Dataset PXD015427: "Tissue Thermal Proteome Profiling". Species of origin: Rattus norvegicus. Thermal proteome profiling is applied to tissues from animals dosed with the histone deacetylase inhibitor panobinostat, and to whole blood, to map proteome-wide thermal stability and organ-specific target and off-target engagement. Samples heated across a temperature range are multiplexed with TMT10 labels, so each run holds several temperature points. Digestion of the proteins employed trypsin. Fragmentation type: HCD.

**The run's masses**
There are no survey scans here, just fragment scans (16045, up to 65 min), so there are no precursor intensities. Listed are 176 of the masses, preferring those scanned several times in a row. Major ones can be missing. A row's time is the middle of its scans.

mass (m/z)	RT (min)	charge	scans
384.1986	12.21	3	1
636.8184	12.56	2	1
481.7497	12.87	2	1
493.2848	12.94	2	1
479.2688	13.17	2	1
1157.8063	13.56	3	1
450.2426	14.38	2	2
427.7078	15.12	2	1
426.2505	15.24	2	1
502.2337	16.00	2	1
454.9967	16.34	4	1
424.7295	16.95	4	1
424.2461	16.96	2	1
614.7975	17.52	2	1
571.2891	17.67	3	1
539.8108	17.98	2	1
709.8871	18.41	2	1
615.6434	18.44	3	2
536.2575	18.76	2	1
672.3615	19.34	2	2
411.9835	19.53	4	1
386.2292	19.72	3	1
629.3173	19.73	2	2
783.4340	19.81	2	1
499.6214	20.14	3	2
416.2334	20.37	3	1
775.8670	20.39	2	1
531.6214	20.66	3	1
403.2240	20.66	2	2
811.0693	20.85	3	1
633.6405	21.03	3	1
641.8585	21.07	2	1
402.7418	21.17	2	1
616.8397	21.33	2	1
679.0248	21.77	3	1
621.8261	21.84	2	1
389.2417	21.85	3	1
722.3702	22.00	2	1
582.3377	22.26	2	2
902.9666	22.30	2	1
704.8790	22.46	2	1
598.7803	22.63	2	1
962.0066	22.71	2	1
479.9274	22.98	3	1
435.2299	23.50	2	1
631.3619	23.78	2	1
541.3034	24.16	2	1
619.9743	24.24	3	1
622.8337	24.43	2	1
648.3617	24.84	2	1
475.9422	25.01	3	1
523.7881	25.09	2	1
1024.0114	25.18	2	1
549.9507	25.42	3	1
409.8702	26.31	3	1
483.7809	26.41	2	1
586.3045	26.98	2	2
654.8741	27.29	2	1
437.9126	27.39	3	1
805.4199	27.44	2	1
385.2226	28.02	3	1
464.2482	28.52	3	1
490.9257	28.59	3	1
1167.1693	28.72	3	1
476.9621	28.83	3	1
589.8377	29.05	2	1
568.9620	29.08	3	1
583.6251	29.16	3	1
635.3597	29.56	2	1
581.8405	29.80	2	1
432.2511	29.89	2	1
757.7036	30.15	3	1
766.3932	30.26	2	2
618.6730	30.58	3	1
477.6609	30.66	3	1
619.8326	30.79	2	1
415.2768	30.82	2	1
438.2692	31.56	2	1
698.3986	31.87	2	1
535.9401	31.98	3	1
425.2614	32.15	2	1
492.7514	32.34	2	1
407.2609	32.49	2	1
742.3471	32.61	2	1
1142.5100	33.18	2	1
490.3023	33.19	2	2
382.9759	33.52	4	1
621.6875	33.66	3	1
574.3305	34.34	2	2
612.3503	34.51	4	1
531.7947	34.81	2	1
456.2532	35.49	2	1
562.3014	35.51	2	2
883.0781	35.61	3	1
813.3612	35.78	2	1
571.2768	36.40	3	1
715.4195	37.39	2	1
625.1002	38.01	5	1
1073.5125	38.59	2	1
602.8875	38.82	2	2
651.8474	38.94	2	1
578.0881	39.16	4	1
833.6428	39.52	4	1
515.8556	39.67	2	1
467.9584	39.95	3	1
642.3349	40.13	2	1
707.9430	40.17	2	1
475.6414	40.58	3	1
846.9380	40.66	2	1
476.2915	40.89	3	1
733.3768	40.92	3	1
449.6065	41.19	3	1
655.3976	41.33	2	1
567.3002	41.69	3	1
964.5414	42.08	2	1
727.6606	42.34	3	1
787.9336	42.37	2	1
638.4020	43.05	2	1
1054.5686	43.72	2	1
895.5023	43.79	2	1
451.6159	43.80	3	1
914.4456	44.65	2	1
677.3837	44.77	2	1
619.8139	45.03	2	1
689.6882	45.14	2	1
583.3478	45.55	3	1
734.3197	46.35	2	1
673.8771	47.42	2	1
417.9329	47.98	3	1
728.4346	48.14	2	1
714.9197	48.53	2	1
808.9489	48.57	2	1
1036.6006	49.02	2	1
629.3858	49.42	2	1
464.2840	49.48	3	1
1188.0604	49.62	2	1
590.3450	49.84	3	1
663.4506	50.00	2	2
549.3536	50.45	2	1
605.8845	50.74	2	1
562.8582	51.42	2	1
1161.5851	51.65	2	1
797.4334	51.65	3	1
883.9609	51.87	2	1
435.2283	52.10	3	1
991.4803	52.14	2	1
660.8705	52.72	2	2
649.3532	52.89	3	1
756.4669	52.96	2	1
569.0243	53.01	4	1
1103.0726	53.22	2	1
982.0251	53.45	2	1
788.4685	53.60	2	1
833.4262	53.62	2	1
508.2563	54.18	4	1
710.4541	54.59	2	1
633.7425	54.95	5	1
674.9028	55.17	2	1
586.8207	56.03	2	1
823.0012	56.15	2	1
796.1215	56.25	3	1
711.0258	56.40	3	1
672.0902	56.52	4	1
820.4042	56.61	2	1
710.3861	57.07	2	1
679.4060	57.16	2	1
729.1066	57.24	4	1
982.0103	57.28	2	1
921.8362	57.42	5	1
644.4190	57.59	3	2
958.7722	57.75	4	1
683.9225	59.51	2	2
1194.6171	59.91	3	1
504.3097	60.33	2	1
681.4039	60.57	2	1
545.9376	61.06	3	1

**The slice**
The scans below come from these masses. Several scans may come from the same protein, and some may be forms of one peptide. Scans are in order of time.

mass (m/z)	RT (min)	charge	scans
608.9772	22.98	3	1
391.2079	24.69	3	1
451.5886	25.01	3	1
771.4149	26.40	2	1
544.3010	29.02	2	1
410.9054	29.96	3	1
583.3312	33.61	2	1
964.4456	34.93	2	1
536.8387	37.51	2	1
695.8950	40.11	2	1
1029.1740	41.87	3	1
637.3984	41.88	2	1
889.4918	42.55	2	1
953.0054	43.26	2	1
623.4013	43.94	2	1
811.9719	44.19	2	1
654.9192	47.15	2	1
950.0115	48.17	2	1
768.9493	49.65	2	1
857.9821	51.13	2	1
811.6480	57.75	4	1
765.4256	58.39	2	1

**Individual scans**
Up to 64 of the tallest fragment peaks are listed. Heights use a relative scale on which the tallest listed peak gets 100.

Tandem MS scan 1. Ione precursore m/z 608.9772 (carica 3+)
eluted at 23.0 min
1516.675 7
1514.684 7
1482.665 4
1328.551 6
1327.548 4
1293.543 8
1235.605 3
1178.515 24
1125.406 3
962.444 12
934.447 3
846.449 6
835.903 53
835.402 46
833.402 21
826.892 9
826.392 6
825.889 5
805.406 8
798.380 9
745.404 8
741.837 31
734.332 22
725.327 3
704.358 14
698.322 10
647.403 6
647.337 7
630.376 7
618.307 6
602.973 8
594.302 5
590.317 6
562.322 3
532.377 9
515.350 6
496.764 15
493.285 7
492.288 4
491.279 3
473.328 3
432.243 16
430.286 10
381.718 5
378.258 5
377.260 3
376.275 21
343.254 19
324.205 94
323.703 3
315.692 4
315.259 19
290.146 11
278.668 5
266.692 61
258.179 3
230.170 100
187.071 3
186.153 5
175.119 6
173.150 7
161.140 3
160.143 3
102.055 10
Ion assignments: 230.17 cleaved tag, 324.21 y3²⁺, 266.69 y2²⁺, 741.84 y11²⁺, 1178.52 b9, 376.28 y1, 833.40 b6, 315.26 a1, 343.25 b1, 432.24 y5²⁺, 496.76 y6²⁺, 704.36 b5, 962.44 b7, 698.32 y10²⁺, 102.06 immonium E, 430.29 b2, 532.38 y2, 805.41 a6, 1293.54 b10, 745.40 y4-NH3, 602.97 parent-H2O³⁺, 647.34 b4, 630.38 y3-NH3, 590.32 b3, 618.31 y9²⁺, 846.45 y5-NH3, 647.40 y3, 515.35 y2-NH3, 381.72 y4²⁺, 315.69 y3-NH3²⁺, 1482.67 y11, 934.45 a7, 258.18 y2-NH3²⁺, 1235.61 y9, 562.32 a3, 187.07 internal GE, 725.33 b11²⁺
Peptide: (tmt)-ISC(cam)GGEETDDRK(tmt) [99%]

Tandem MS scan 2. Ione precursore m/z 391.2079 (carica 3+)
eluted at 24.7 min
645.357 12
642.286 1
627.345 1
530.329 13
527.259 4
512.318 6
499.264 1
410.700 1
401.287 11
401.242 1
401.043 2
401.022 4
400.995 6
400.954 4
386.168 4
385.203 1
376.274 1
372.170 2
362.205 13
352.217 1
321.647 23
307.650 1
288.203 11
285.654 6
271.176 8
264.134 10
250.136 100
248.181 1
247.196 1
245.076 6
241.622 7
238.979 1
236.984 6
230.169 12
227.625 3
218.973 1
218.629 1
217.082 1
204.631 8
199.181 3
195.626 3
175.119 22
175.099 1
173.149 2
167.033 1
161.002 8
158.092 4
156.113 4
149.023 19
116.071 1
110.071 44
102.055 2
Ion assignments: 110.07 immonium H, 321.65 b3²⁺, 175.12 y1, 530.33 y4, 362.21 a1, 230.17 cleaved tag, 645.36 y5, 288.20 y2, 401.29 y3, 264.13 b2²⁺, 271.18 y2-NH3, 512.32 y4-H2O, 245.08 internal DE, 386.17 b4²⁺, 158.09 y1-NH3, 527.26 b2, 102.06 immonium E, 499.26 a2, 642.29 b3, 385.20 parent-H2O³⁺, 217.08 internal DE-CO, 627.35 y5-H2O
Peptide: (tmt)-C(cam)HDELLR [98%]

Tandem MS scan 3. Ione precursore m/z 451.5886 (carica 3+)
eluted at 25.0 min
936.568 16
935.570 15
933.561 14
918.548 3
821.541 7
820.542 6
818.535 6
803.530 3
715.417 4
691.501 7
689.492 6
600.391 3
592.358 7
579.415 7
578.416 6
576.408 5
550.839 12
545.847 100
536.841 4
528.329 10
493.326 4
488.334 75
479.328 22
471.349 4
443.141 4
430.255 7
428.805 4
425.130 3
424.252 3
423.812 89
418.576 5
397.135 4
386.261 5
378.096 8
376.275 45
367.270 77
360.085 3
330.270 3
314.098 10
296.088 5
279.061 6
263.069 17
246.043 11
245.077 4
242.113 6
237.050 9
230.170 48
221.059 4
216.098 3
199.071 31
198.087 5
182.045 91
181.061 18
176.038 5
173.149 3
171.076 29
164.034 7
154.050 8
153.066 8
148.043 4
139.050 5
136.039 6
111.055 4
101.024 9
Ion assignments: 423.81 y3²⁺, 367.27 y2²⁺, 230.17 cleaved tag, 376.28 y1, 430.26 parent-CH4SO³⁺, 443.14 b4-CH4SO
Peptide: (ac)-M(ox)SDDIK(tmt)K(tmt) [90%]

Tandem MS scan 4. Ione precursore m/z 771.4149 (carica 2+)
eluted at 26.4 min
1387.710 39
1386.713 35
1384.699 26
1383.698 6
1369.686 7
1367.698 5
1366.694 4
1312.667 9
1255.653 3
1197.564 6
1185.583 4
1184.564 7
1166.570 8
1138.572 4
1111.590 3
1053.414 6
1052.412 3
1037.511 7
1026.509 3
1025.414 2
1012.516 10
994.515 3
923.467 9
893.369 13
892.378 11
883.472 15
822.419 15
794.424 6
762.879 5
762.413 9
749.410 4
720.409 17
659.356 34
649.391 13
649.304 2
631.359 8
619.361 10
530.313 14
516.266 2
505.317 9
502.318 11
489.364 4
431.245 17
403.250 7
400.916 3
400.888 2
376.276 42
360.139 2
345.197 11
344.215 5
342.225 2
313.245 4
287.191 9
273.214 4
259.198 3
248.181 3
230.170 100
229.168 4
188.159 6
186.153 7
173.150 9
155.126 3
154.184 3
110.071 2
Ion assignments: 230.17 cleaved tag, 376.28 y1, 659.36 b5, 431.25 b3, 720.41 y4, 883.47 y5, 822.42 b6, 530.31 b4, 502.32 a4, 1012.52 y6, 619.36 y3, 923.47 b7, 762.41 parent-H2O²⁺, 287.19 b1, 505.32 y2, 631.36 a5, 1037.51 b8, 403.25 a3, 794.42 a6, 344.22 b2, 259.20 a1, 1111.59 y7
Peptide: (tmt)-GGSVEYTNEK(tmt) [99%]

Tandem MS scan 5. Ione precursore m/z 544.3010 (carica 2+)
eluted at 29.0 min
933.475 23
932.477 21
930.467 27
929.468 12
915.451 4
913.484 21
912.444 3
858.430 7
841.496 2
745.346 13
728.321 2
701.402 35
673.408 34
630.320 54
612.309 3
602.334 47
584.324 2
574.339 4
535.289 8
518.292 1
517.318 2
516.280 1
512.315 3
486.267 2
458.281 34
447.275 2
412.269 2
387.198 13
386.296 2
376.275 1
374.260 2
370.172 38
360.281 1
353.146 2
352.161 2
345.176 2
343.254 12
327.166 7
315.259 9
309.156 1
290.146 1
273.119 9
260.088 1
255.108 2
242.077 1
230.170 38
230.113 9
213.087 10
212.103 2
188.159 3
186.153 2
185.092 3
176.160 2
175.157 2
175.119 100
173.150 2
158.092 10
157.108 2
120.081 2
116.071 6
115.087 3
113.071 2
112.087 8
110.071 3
Ion assignments: 175.12 y1, 630.32 y6, 602.33 b4, 370.17 y3-NH3, 230.17 cleaved tag, 701.40 b5, 458.28 b2, 673.41 a5, 913.48 b7, 387.20 y3, 745.35 y7, 343.25 b1, 213.09 internal PD, 158.09 y1-NH3, 315.26 a1, 273.12 y2-NH3, 112.09 immonium R-NH3, 574.34 a4, 185.09 internal PD-CO, 612.31 y6-H2O, 486.27 y4, 157.11 y1-H2O, 517.32 a3, 728.32 y7-NH3, 584.32 b4-H2O, 260.09 internal DSG, 242.08 internal DSG-H2O, 290.15 y2
Peptide: (tmt)-LDSGVPDR [99%]

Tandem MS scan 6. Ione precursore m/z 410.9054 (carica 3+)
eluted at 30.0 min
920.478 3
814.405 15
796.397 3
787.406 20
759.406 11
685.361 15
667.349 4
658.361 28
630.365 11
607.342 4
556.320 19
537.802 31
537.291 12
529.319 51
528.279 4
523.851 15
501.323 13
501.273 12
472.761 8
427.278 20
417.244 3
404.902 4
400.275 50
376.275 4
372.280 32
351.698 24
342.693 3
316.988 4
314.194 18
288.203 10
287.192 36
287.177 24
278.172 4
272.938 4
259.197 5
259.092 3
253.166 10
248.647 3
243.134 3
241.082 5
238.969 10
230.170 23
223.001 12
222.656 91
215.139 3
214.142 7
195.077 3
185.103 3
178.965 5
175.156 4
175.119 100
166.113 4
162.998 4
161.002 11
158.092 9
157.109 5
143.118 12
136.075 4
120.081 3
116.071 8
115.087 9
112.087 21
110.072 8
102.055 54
Ion assignments: 175.12 y1, 222.66 y3²⁺, 102.06 immonium E, 529.32 b3, 400.28 b2, 287.19 b1, 372.28 a2, 658.36 b4, 351.70 y5²⁺, 287.18 y4²⁺, 230.17 cleaved tag, 112.09 immonium R-NH3, 427.28 y3-NH3, 787.41 b5, 556.32 y4-NH3, 314.19 y2-NH3, 685.36 y5-NH3, 814.41 y6-NH3, 501.32 a3, 630.37 a4, 759.41 a5, 158.09 y1-NH3, 472.76 y7²⁺, 214.14 y3-NH3²⁺, 241.08 internal EE-H2O, 259.20 a1, 157.11 y1-H2O, 528.28 internal EELR, 278.17 y4-H2O²⁺, 404.90 parent-H2O³⁺, 166.11 y2²⁺, 215.14 internal LE-CO, 243.13 internal LE, 259.09 internal EE, 342.69 y5-H2O²⁺
Peptide: (tmt)-GLEEELRR [99%]

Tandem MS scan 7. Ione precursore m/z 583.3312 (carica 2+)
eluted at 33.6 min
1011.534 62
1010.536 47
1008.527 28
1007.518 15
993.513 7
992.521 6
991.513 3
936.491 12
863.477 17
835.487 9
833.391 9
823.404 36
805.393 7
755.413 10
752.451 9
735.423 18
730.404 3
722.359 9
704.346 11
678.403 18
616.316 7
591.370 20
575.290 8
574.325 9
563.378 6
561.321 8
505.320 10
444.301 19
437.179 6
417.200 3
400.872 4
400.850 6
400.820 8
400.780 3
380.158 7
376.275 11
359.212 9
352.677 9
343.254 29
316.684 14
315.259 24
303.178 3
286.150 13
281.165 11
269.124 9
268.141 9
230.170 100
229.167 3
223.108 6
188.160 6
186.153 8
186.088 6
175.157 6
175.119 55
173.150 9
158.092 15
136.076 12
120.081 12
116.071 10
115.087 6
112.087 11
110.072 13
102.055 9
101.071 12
Ion assignments: 230.17 cleaved tag, 175.12 y1, 823.40 y7, 343.25 b1, 315.26 a1, 591.37 b3, 444.30 b2, 678.40 b4, 735.42 b5, 863.48 b6, 158.09 y1-NH3, 286.15 y2-NH3, 101.07 immonium Q, 120.08 immonium F, 112.09 immonium R-NH3, 704.35 y6-H2O, 352.68 y6-H2O²⁺, 722.36 y6, 835.49 a6, 574.33 parent-H2O²⁺, 575.29 y5, 805.39 y7-H2O, 563.38 a3, 303.18 y2
Peptide: (tmt)-ITFSGQQR [99%]

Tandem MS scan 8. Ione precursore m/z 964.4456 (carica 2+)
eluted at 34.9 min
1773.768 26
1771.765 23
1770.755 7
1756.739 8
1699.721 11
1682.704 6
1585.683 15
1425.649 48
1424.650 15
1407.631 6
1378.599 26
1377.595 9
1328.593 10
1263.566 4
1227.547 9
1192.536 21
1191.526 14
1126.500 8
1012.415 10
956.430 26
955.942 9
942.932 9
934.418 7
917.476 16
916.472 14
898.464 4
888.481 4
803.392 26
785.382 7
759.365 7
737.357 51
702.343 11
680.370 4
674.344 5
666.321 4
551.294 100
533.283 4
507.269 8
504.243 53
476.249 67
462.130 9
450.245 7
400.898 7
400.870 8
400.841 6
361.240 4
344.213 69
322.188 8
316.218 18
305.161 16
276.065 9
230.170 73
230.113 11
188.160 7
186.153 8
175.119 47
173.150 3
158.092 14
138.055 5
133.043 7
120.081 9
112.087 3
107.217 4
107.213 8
Ion assignments: 551.29 y4, 230.17 cleaved tag, 344.21 b1, 476.25 a2, 504.24 b2, 737.36 y6, 175.12 y1, 803.39 b5, 1192.54 b8 13C, 316.22 a1, 917.48 b6 13C, 305.16 y2-NH3, 1424.65 y12, 158.09 y1-NH3, 916.47 b6, 1191.53 b8, 230.11 internal TQ, 702.34 b4, 1012.42 y8, 1377.60 b10, 462.13 internal C(cam)DAD, 276.07 internal C(cam)D, 120.08 immonium F, 322.19 y2, 785.38 b5-H2O, 450.25 y3, 133.04 immonium C(cam), 1407.63 y12-NH3, 674.34 a4, 533.28 y4-H2O, 666.32 y5, 888.48 a6, 898.46 b6-H2O, 112.09 immonium R-NH3
Peptide: (tmt)-NC(cam)PTTIC(cam)DADTQFR [99%]

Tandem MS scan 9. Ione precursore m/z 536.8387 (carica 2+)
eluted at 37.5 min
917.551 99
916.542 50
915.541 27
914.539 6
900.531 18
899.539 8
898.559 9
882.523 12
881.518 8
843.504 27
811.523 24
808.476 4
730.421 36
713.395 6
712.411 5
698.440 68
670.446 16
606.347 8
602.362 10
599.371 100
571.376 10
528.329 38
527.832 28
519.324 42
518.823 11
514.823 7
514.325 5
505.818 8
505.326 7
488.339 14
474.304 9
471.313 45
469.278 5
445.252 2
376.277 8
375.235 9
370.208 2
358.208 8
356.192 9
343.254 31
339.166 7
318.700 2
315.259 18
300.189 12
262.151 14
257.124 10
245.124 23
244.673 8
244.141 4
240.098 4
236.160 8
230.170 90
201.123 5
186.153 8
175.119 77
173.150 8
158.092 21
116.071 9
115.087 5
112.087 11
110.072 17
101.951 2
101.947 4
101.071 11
Ion assignments: 599.37 b3, 230.17 cleaved tag, 175.12 y1, 698.44 b4, 471.31 b2, 528.33 parent-NH3²⁺, 730.42 y6, 343.25 b1, 527.83 parent-H2O²⁺, 811.52 b5, 245.12 y2-NH3, 158.09 y1-NH3, 315.26 a1, 670.45 a4, 262.15 y2, 300.19 internal VIS, 112.09 immonium R-NH3, 101.07 immonium Q, 571.38 a3, 602.36 y5, 257.12 internal QQ, 898.56 b6, 356.19 internal QQV, 474.30 y4, 375.24 y3, 358.21 y3-NH3, 713.40 y6-NH3, 712.41 y6-H2O, 201.12 internal IS, 469.28 internal QQVI, 244.14 y2-H2O
Peptide: (tmt)-LQQVISR [99%]

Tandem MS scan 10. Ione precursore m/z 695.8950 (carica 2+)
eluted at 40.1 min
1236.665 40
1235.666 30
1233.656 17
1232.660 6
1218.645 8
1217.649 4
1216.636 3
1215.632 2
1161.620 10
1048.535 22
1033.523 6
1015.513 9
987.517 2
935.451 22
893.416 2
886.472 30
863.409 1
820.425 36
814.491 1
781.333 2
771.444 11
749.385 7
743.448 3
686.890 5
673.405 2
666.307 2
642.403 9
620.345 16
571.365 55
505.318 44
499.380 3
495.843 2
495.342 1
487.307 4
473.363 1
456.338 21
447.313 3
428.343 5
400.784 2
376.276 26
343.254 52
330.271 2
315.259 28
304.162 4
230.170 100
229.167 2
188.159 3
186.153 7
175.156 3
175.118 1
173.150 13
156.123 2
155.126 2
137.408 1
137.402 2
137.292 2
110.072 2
Ion assignments: 230.17 cleaved tag, 571.37 b3, 343.25 b1, 505.32 y2, 820.43 y5, 886.47 b6, 315.26 a1, 376.28 y1, 1048.54 y7, 935.45 y6, 456.34 b2, 620.35 y3, 771.44 b5, 642.40 b4, 1015.51 b7, 749.39 y4, 428.34 a2, 686.89 parent-H2O²⁺, 487.31 y2-H2O, 743.45 a5, 987.52 a7
Peptide: (tmt)-LIDAEDEK(tmt) [99%]

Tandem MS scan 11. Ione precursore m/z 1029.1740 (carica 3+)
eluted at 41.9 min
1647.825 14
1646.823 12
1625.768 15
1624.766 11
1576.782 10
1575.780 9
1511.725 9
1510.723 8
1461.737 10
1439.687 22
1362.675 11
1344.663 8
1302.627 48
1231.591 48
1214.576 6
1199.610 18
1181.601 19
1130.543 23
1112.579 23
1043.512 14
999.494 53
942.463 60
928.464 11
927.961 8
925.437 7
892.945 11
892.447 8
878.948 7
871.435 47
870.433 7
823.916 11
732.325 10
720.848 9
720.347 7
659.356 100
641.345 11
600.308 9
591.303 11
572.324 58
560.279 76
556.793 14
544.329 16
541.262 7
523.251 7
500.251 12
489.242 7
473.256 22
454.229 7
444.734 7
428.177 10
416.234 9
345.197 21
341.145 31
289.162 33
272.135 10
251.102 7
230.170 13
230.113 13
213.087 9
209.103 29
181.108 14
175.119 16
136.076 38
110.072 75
Ion assignments: 659.36 b5, 560.28 y5, 110.07 immonium H, 942.46 y9, 572.32 b4, 999.49 b8, 1231.59 y12, 1302.63 y13, 871.44 b7, 136.08 immonium Y, 289.16 y2, 341.15 internal PDQ, 209.10 internal AH, 1112.58 b9, 1130.54 y11, 473.26 b3, 1439.69 y14, 345.20 b1, 1181.60 b10-H2O, 1199.61 b10, 175.12 y1, 544.33 a4, 1625.77 y16 13C, 181.11 internal AH-CO, 1043.51 y10, 1647.83 b14 13C, 230.17 cleaved tag, 1646.82 b14, 1624.77 y16, 892.95 b15²⁺ 13C, 1362.68 b11, 928.46 b16²⁺ 13C, 641.35 b5-H2O, 272.14 y2-NH3, 428.18 internal SPDQ, 732.33 y7, 1461.74 b12, 1576.78 b13 13C, 416.23 b2, 1575.78 b13, 720.85 y14²⁺ 13C, 1511.73 y15 13C, 213.09 internal PD, 927.96 b16²⁺, 1510.72 y15, 892.45 b15²⁺, 1344.66 b11-H2O, 251.10 internal SY, 489.24 y4, 541.26 internal PDQIS, 720.35 y14²⁺, 454.23 internal PDQI, 925.44 y9-NH3
Peptide: (tmt)-DAGVSPDQISYVNAHATSTPLGDAAENR [99%]

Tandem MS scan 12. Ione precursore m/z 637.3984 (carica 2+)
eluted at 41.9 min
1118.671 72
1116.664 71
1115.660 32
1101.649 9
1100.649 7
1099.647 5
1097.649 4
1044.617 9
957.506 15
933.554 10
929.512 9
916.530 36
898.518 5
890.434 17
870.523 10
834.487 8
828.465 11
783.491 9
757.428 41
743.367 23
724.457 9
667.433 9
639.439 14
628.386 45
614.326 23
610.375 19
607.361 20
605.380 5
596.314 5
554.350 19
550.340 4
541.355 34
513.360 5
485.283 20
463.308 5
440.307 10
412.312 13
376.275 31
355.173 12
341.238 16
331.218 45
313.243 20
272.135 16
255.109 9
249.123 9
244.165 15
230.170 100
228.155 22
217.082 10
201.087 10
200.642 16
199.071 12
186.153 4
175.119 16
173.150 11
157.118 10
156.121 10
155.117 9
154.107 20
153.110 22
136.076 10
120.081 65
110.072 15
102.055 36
Ion assignments: none made
Peptide: none found

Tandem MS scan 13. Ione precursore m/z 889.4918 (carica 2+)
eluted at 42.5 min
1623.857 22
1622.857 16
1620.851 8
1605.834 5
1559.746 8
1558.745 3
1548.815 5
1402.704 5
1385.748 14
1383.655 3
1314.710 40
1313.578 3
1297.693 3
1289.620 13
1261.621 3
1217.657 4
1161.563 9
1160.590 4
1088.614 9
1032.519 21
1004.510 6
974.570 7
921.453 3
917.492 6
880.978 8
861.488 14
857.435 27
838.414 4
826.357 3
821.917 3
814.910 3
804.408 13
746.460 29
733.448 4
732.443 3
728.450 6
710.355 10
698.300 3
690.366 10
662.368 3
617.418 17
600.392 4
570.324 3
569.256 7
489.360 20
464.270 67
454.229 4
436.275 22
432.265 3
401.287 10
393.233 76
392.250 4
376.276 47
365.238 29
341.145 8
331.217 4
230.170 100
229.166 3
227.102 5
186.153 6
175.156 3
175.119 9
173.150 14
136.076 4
Ion assignments: 230.17 cleaved tag, 393.23 b1, 464.27 b2, 376.28 y1, 1314.71 y9, 365.24 a1, 746.46 y4, 436.28 a2, 1032.52 b7, 489.36 y2, 617.42 y3, 861.49 y5, 1385.75 y10, 804.41 b5, 1289.62 b9, 690.37 b4, 1161.56 b8, 1088.61 y7, 880.98 parent-NH3²⁺, 341.15 internal PEN, 569.26 internal PENLD, 974.57 y6, 728.45 y4-H2O, 917.49 b6, 1402.70 b10, 227.10 internal PE, 600.39 y3-NH3, 454.23 internal PENL, 1217.66 y8, 136.08 immonium Y, 1261.62 a9, 1297.69 y9-NH3, 662.37 a4, 698.30 internal PENLDE
Peptide: (tmt)-YAPENLDEQIK(tmt) [99%]

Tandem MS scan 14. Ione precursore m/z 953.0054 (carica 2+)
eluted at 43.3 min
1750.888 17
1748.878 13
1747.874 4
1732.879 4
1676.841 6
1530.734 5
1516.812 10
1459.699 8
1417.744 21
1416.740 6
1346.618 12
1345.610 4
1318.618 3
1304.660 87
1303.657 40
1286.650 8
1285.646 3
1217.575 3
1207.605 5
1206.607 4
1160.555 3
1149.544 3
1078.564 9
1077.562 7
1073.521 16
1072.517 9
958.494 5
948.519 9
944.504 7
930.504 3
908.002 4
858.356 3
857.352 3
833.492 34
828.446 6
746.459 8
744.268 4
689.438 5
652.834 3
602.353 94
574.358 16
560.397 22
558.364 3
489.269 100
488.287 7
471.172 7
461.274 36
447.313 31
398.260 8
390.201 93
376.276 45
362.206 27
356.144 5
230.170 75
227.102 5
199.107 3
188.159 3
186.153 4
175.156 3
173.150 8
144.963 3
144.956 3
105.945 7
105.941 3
Ion assignments: 489.27 b2, 602.35 b3, 390.20 b1, 230.17 cleaved tag, 376.28 y1, 1303.66 y10, 461.27 a2, 833.49 y6, 447.31 y2, 362.21 a1, 560.40 y3, 574.36 a3, 1072.52 b7, 948.52 y7, 746.46 y5, 1077.56 y8, 471.17 internal PEED, 828.45 b5, 1416.74 y11, 227.10 internal PE, 356.14 internal PEE, 1207.61 y9 13C, 689.44 y4, 1345.61 b10, 1206.61 y9, 1285.65 y10-H2O, 199.11 internal PE-CO, 930.50 y7-H2O
Peptide: (tmt)-C(cam)VLPEEDSGELAK(tmt) [99%]

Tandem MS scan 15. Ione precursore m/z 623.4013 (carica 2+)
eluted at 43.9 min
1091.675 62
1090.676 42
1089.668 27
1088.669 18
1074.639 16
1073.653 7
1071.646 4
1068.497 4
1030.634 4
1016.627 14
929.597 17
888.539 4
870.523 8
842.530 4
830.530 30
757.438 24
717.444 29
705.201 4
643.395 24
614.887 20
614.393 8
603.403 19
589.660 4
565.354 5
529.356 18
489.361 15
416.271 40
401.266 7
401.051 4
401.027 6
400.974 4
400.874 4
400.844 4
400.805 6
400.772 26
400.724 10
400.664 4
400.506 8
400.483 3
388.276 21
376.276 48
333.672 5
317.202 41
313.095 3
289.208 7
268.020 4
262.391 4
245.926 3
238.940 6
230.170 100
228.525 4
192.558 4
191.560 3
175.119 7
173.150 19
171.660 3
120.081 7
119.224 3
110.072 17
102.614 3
Ion assignments: 230.17 cleaved tag, 376.28 y1, 317.20 b1, 416.27 b2, 830.53 y5, 717.44 y4, 643.40 b4, 757.44 b5, 388.28 a2, 614.89 parent-NH3²⁺, 603.40 y3, 529.36 b3, 929.60 y6, 489.36 y2, 870.52 b6, 614.39 parent-H2O²⁺, 289.21 a1, 842.53 a6
Peptide: (tmt)-SVLNNLK(tmt) [99%]

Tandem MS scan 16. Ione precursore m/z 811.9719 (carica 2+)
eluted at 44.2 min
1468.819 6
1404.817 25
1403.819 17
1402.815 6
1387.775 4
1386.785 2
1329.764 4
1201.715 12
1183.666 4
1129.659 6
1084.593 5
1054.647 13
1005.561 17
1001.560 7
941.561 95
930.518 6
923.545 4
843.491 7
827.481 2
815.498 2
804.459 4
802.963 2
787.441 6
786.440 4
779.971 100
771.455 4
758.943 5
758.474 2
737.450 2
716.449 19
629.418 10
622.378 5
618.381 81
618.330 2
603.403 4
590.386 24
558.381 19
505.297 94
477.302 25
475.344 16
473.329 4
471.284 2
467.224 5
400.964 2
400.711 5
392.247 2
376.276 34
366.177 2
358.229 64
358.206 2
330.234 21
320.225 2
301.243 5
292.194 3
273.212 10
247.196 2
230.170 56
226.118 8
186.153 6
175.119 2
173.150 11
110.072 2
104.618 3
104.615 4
Ion assignments: 779.97 parent-CH4SO²⁺, 941.56 y7-CH4SO, 505.30 b2, 618.38 b3, 358.23 b1, 230.17 cleaved tag, 376.28 y1, 477.30 a2, 590.39 a3, 330.23 a1, 558.38 y3-CH4SO, 716.45 y5-CH4SO, 1005.56 y7, 475.34 y2, 1054.65 y8-CH4SO, 1201.72 y9-CH4SO, 629.42 y4-CH4SO, 226.12 internal PQ, 843.49 b5, 1001.56 b7, 930.52 b6, 1084.59 b8-CH4SO, 622.38 y3, 1183.67 b9-CH4SO, 802.96 parent-H2O²⁺, 815.50 a5
Peptide: (tmt)-QFLPQSAM(ox)VK(tmt) [99%]

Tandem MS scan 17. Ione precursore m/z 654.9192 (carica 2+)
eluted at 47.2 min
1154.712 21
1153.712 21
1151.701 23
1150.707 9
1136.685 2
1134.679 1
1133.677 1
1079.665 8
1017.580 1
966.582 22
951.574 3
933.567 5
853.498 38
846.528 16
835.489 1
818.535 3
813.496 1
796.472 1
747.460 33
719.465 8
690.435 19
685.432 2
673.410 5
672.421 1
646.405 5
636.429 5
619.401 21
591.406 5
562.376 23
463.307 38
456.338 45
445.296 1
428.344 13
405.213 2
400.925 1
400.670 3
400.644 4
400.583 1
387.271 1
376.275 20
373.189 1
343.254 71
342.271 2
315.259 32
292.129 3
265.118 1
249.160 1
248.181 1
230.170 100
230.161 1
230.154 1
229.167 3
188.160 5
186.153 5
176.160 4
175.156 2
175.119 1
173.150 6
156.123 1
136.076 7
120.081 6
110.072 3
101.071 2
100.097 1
Ion assignments: 230.17 cleaved tag, 343.25 b1, 456.34 b2, 853.50 y5, 463.31 y2, 747.46 b4, 315.26 a1, 562.38 y3, 966.58 y6, 619.40 b3, 376.28 y1, 690.44 y4, 846.53 b5, 428.34 a2, 719.47 a4, 136.08 immonium Y, 673.41 y4-NH3, 933.57 b6, 591.41 a3, 646.41 parent-NH3²⁺, 292.13 internal YQ, 818.54 a5, 405.21 internal IYQ, 101.07 immonium Q, 672.42 y4-H2O, 445.30 y2-H2O, 835.49 y5-H2O
Peptide: (tmt)-LIYQVSK(tmt) [99%]

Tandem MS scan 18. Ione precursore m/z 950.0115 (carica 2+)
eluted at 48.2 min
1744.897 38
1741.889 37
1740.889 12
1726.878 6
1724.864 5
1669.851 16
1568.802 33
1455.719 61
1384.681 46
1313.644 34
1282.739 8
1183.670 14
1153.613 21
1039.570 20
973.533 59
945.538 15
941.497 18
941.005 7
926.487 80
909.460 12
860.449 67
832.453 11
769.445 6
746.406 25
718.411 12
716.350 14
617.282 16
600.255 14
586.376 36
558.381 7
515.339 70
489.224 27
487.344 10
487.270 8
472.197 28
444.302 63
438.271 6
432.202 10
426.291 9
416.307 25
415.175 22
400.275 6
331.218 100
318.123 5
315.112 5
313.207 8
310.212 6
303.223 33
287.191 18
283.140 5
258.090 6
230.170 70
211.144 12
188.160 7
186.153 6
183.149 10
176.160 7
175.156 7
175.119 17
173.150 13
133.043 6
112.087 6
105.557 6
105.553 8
Ion assignments: 331.22 b1, 926.49 y8, 230.17 cleaved tag, 515.34 b3, 860.45 b6, 444.30 b2, 1455.72 y13, 973.53 b7, 1384.68 y12, 586.38 b4, 1313.64 y11, 303.22 a1, 1568.80 y14, 472.20 y4-NH3, 489.22 y4, 416.31 a2, 746.41 b5, 415.18 y3-NH3, 1153.61 y10, 1039.57 y9, 941.50 parent-NH3²⁺, 175.12 y1, 617.28 y5, 945.54 a7, 716.35 y6, 1183.67 b9, 600.26 y5-NH3, 909.46 y8-NH3, 718.41 a5, 211.14 internal LP, 832.45 a6, 183.15 internal LP-CO, 487.34 a3, 432.20 y3, 426.29 b2-H2O, 1282.74 b10, 941.01 parent-H2O²⁺, 558.38 a4, 258.09 internal PC(cam), 438.27 internal NLPI, 310.21 internal PIV, 133.04 immonium C(cam), 112.09 immonium R-NH3, 315.11 internal GPC(cam), 283.14 internal QGP, 318.12 y2-NH3
Peptide: (tmt)-TIAAC(cam)NLPIVQGPC(cam)R [99%]

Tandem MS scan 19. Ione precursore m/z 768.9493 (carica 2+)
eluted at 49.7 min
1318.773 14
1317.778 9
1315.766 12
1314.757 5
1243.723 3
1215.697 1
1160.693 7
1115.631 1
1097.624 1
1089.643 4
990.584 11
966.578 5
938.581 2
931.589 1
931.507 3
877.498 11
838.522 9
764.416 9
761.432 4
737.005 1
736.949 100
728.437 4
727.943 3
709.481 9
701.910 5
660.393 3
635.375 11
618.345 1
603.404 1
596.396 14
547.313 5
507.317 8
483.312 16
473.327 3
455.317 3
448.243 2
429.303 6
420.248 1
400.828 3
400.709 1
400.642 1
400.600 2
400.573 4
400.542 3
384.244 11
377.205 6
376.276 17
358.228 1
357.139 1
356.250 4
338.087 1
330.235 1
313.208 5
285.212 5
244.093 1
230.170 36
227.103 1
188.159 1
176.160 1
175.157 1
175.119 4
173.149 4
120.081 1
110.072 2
Ion assignments: 736.95 parent-CH4SO²⁺, 230.17 cleaved tag, 376.28 y1, 483.31 b3-CH4SO, 596.40 b4-CH4SO, 384.24 b2-CH4SO, 990.58 y6, 635.38 y3, 877.50 y5, 709.48 b5-CH4SO, 764.42 y4, 838.52 b6-CH4SO, 507.32 y2, 1160.69 y8, 377.21 b1, 547.31 b3, 966.58 b7-CH4SO, 1089.64 y7, 660.39 b4, 448.24 b2, 1097.62 b8-CH4SO, 618.35 y3-NH3, 420.25 a2
Peptide: (tmt)-M(ox)AVLLEQMK(tmt) [99%]

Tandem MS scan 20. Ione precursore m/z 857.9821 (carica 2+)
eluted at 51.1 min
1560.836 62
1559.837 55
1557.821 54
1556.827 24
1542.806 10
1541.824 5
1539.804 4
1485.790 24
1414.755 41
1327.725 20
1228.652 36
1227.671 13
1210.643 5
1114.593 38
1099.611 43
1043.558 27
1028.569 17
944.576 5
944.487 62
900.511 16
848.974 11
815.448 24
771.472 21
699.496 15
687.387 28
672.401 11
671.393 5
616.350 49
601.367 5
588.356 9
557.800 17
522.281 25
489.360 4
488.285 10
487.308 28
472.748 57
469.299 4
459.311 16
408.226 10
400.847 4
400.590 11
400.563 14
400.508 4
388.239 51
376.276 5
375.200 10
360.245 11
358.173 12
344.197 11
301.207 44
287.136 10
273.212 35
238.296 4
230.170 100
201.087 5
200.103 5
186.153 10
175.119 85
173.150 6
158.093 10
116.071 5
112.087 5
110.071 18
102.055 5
Ion assignments: 230.17 cleaved tag, 175.12 y1, 944.49 b7, 388.24 b2, 616.35 b4, 301.21 b1, 1099.61 y10, 1414.76 y13, 1114.59 b9, 1228.65 y11, 273.21 a1, 687.39 b5, 487.31 b3, 1043.56 b8, 815.45 b6, 771.47 y7, 1327.73 y12, 1028.57 y9, 459.31 a3, 900.51 y8, 1227.67 b10, 358.17 y3-NH3, 360.25 a2, 848.97 parent-H2O²⁺, 672.40 y6, 158.09 y1-NH3, 488.29 y4, 375.20 y3, 287.14 y2-NH3, 588.36 a4, 112.09 immonium R-NH3, 1210.64 b10-NH3, 200.10 internal AQ, 102.06 immonium E, 201.09 internal EA, 601.37 y5, 469.30 b3-H2O
Peptide: (tmt)-ASVEAQEVALLAER [99%]

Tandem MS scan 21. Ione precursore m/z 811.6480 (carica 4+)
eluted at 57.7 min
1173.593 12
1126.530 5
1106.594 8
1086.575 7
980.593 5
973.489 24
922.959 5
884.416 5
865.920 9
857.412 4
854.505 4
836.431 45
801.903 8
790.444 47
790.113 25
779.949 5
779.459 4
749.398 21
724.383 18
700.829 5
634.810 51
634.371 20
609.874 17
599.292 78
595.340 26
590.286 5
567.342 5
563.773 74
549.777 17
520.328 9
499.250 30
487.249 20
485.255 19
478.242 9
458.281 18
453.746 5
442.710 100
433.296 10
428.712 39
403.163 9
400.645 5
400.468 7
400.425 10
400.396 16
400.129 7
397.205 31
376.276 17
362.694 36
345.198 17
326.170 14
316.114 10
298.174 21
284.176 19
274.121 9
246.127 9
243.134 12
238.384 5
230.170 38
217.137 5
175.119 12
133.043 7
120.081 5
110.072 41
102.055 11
Ion assignments: 442.71 b5²⁺, 599.29 b8²⁺, 563.77 b7²⁺, 634.81 b9²⁺, 836.43 y6, 110.07 immonium H, 230.17 cleaved tag, 362.69 b4²⁺, 499.25 b6²⁺, 595.34 b3, 973.49 y7, 298.17 b3²⁺, 749.40 y5, 634.37 y4, 487.25 y7²⁺, 724.38 b4, 458.28 b2, 345.20 b1, 376.28 y1, 243.13 internal LE, 102.06 immonium E, 433.30 y2, 316.11 internal EGE, 274.12 internal C(cam)L, 865.92 y14²⁺, 403.16 internal EC(cam)L, 520.33 y3, 246.13 internal C(cam)L-CO, 478.24 y7-H2O²⁺, 1086.58 y8, 133.04 immonium C(cam), 1126.53 b7, 590.29 b8-H2O²⁺, 567.34 a3, 884.42 b5, 857.41 y14-NH3²⁺
Peptide: (tmt)-DLHEC(cam)LEAAMIEGEIESLHSDNSGK(tmt) picked at isotope +1 [99%]

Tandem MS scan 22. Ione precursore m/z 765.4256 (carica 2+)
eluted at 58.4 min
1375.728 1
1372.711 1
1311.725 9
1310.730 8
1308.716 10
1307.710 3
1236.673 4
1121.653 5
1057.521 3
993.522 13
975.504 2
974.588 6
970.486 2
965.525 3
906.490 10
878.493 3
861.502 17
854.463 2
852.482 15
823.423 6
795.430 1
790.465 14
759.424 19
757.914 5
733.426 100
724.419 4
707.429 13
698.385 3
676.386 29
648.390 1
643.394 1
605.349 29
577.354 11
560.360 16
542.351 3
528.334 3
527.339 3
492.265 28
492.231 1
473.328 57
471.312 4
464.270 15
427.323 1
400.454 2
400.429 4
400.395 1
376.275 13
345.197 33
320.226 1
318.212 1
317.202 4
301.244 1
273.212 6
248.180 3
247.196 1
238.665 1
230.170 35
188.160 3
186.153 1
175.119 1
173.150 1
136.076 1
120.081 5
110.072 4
Ion assignments: 733.43 parent-CH4SO²⁺, 473.33 y2, 230.17 cleaved tag, 345.20 b1, 605.35 b3, 676.39 b4, 492.27 b2, 759.42 b5-CH4SO, 861.50 y6-CH4SO, 560.36 y3, 464.27 a2, 790.47 y5-CH4SO, 993.52 b7-CH4SO, 376.28 y1, 707.43 y4, 577.35 a3, 906.49 b6-CH4SO, 974.59 y7-CH4SO, 823.42 b5, 1121.65 y8-CH4SO, 120.08 immonium F, 317.20 a1, 1057.52 b7, 542.35 y3-H2O, 970.49 b6, 854.46 y5, 648.39 a4, 795.43 a5
Peptide: (tmt)-DFLAM(ox)FSPK(tmt) [99%]

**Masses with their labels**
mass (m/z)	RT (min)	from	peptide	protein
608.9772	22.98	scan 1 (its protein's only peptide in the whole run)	(tmt)-ISC(cam)GGEETDDRK(tmt)	Xpc (rests on one peptide)
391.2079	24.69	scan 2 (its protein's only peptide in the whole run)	(tmt)-C(cam)HDELLR	Zfp318 (rests on one peptide)
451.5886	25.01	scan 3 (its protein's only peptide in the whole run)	(ac)-M(ox)SDDIK(tmt)K(tmt)	Focad (rests on one peptide)
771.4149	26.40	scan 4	(tmt)-GGSVEYTNEK(tmt)	Piezo1
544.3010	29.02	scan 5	(tmt)-LDSGVPDR	Ig-like domain-containing protein (A0A8I6AAM9)
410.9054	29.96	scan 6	(tmt)-GLEEELRR	Ccdc88b
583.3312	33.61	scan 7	(tmt)-ITFSGQQR	Sorl1
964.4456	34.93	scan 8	(tmt)-NC(cam)PTTIC(cam)DADTQFR	Sorl1
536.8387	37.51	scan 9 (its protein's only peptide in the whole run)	(tmt)-LQQVISR	Spectrin beta chain (A6HCB4) (rests on one peptide)
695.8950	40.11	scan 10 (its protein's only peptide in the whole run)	(tmt)-LIDAEDEK(tmt)	Rabgap1 (rests on one peptide)
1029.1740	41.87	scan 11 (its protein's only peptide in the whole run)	(tmt)-DAGVSPDQISYVNAHATSTPLGDAAENR	Oxsm (rests on one peptide)
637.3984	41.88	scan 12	unknown	-
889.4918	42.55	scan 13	(tmt)-YAPENLDEQIK(tmt)	Acad9
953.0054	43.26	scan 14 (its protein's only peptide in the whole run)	(tmt)-C(cam)VLPEEDSGELAK(tmt)	Strap (rests on one peptide)
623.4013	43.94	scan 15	(tmt)-SVLNNLK(tmt)	Gtf2e1
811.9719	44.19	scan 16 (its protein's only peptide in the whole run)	(tmt)-QFLPQSAM(ox)VK(tmt)	Lipa (rests on one peptide)
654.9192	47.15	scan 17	(tmt)-LIYQVSK(tmt)	Ig-like domain-containing protein (A0A8I6AAM9)
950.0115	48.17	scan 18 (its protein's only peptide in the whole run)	(tmt)-TIAAC(cam)NLPIVQGPC(cam)R	Ambp (rests on one peptide)
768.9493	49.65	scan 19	(tmt)-M(ox)AVLLEQMK(tmt)	Nasp
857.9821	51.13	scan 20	(tmt)-ASVEAQEVALLAER	Ccdc88b
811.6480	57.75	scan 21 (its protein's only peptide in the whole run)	(tmt)-DLHEC(cam)LEAAMIEGEIESLHSDNSGK(tmt) picked at isotope +1	Usp25 (rests on one peptide)
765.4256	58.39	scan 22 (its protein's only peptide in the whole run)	(tmt)-DFLAM(ox)FSPK(tmt)	Lpxn (rests on one peptide)

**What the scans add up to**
- Scans 5 and 17: 2 peptides of Ig-like domain-containing protein (ENSRNOG00000068499, A0A8I6AAM9). These scans cover residues 72-86 of its 166 residues.
- Scans 6 and 20: 2 peptides of Coiled-coil domain-containing protein 88B (Ccdc88b, D3ZTC4). These scans cover residues 1128-1141 and 1153-1160 of its 1476 residues.
- Scans 7 and 8: 2 peptides of Sortilin-related receptor (Sorl1, P0DSP1). These scans cover residues 946-953 and 1111-1124 of its 2215 residues.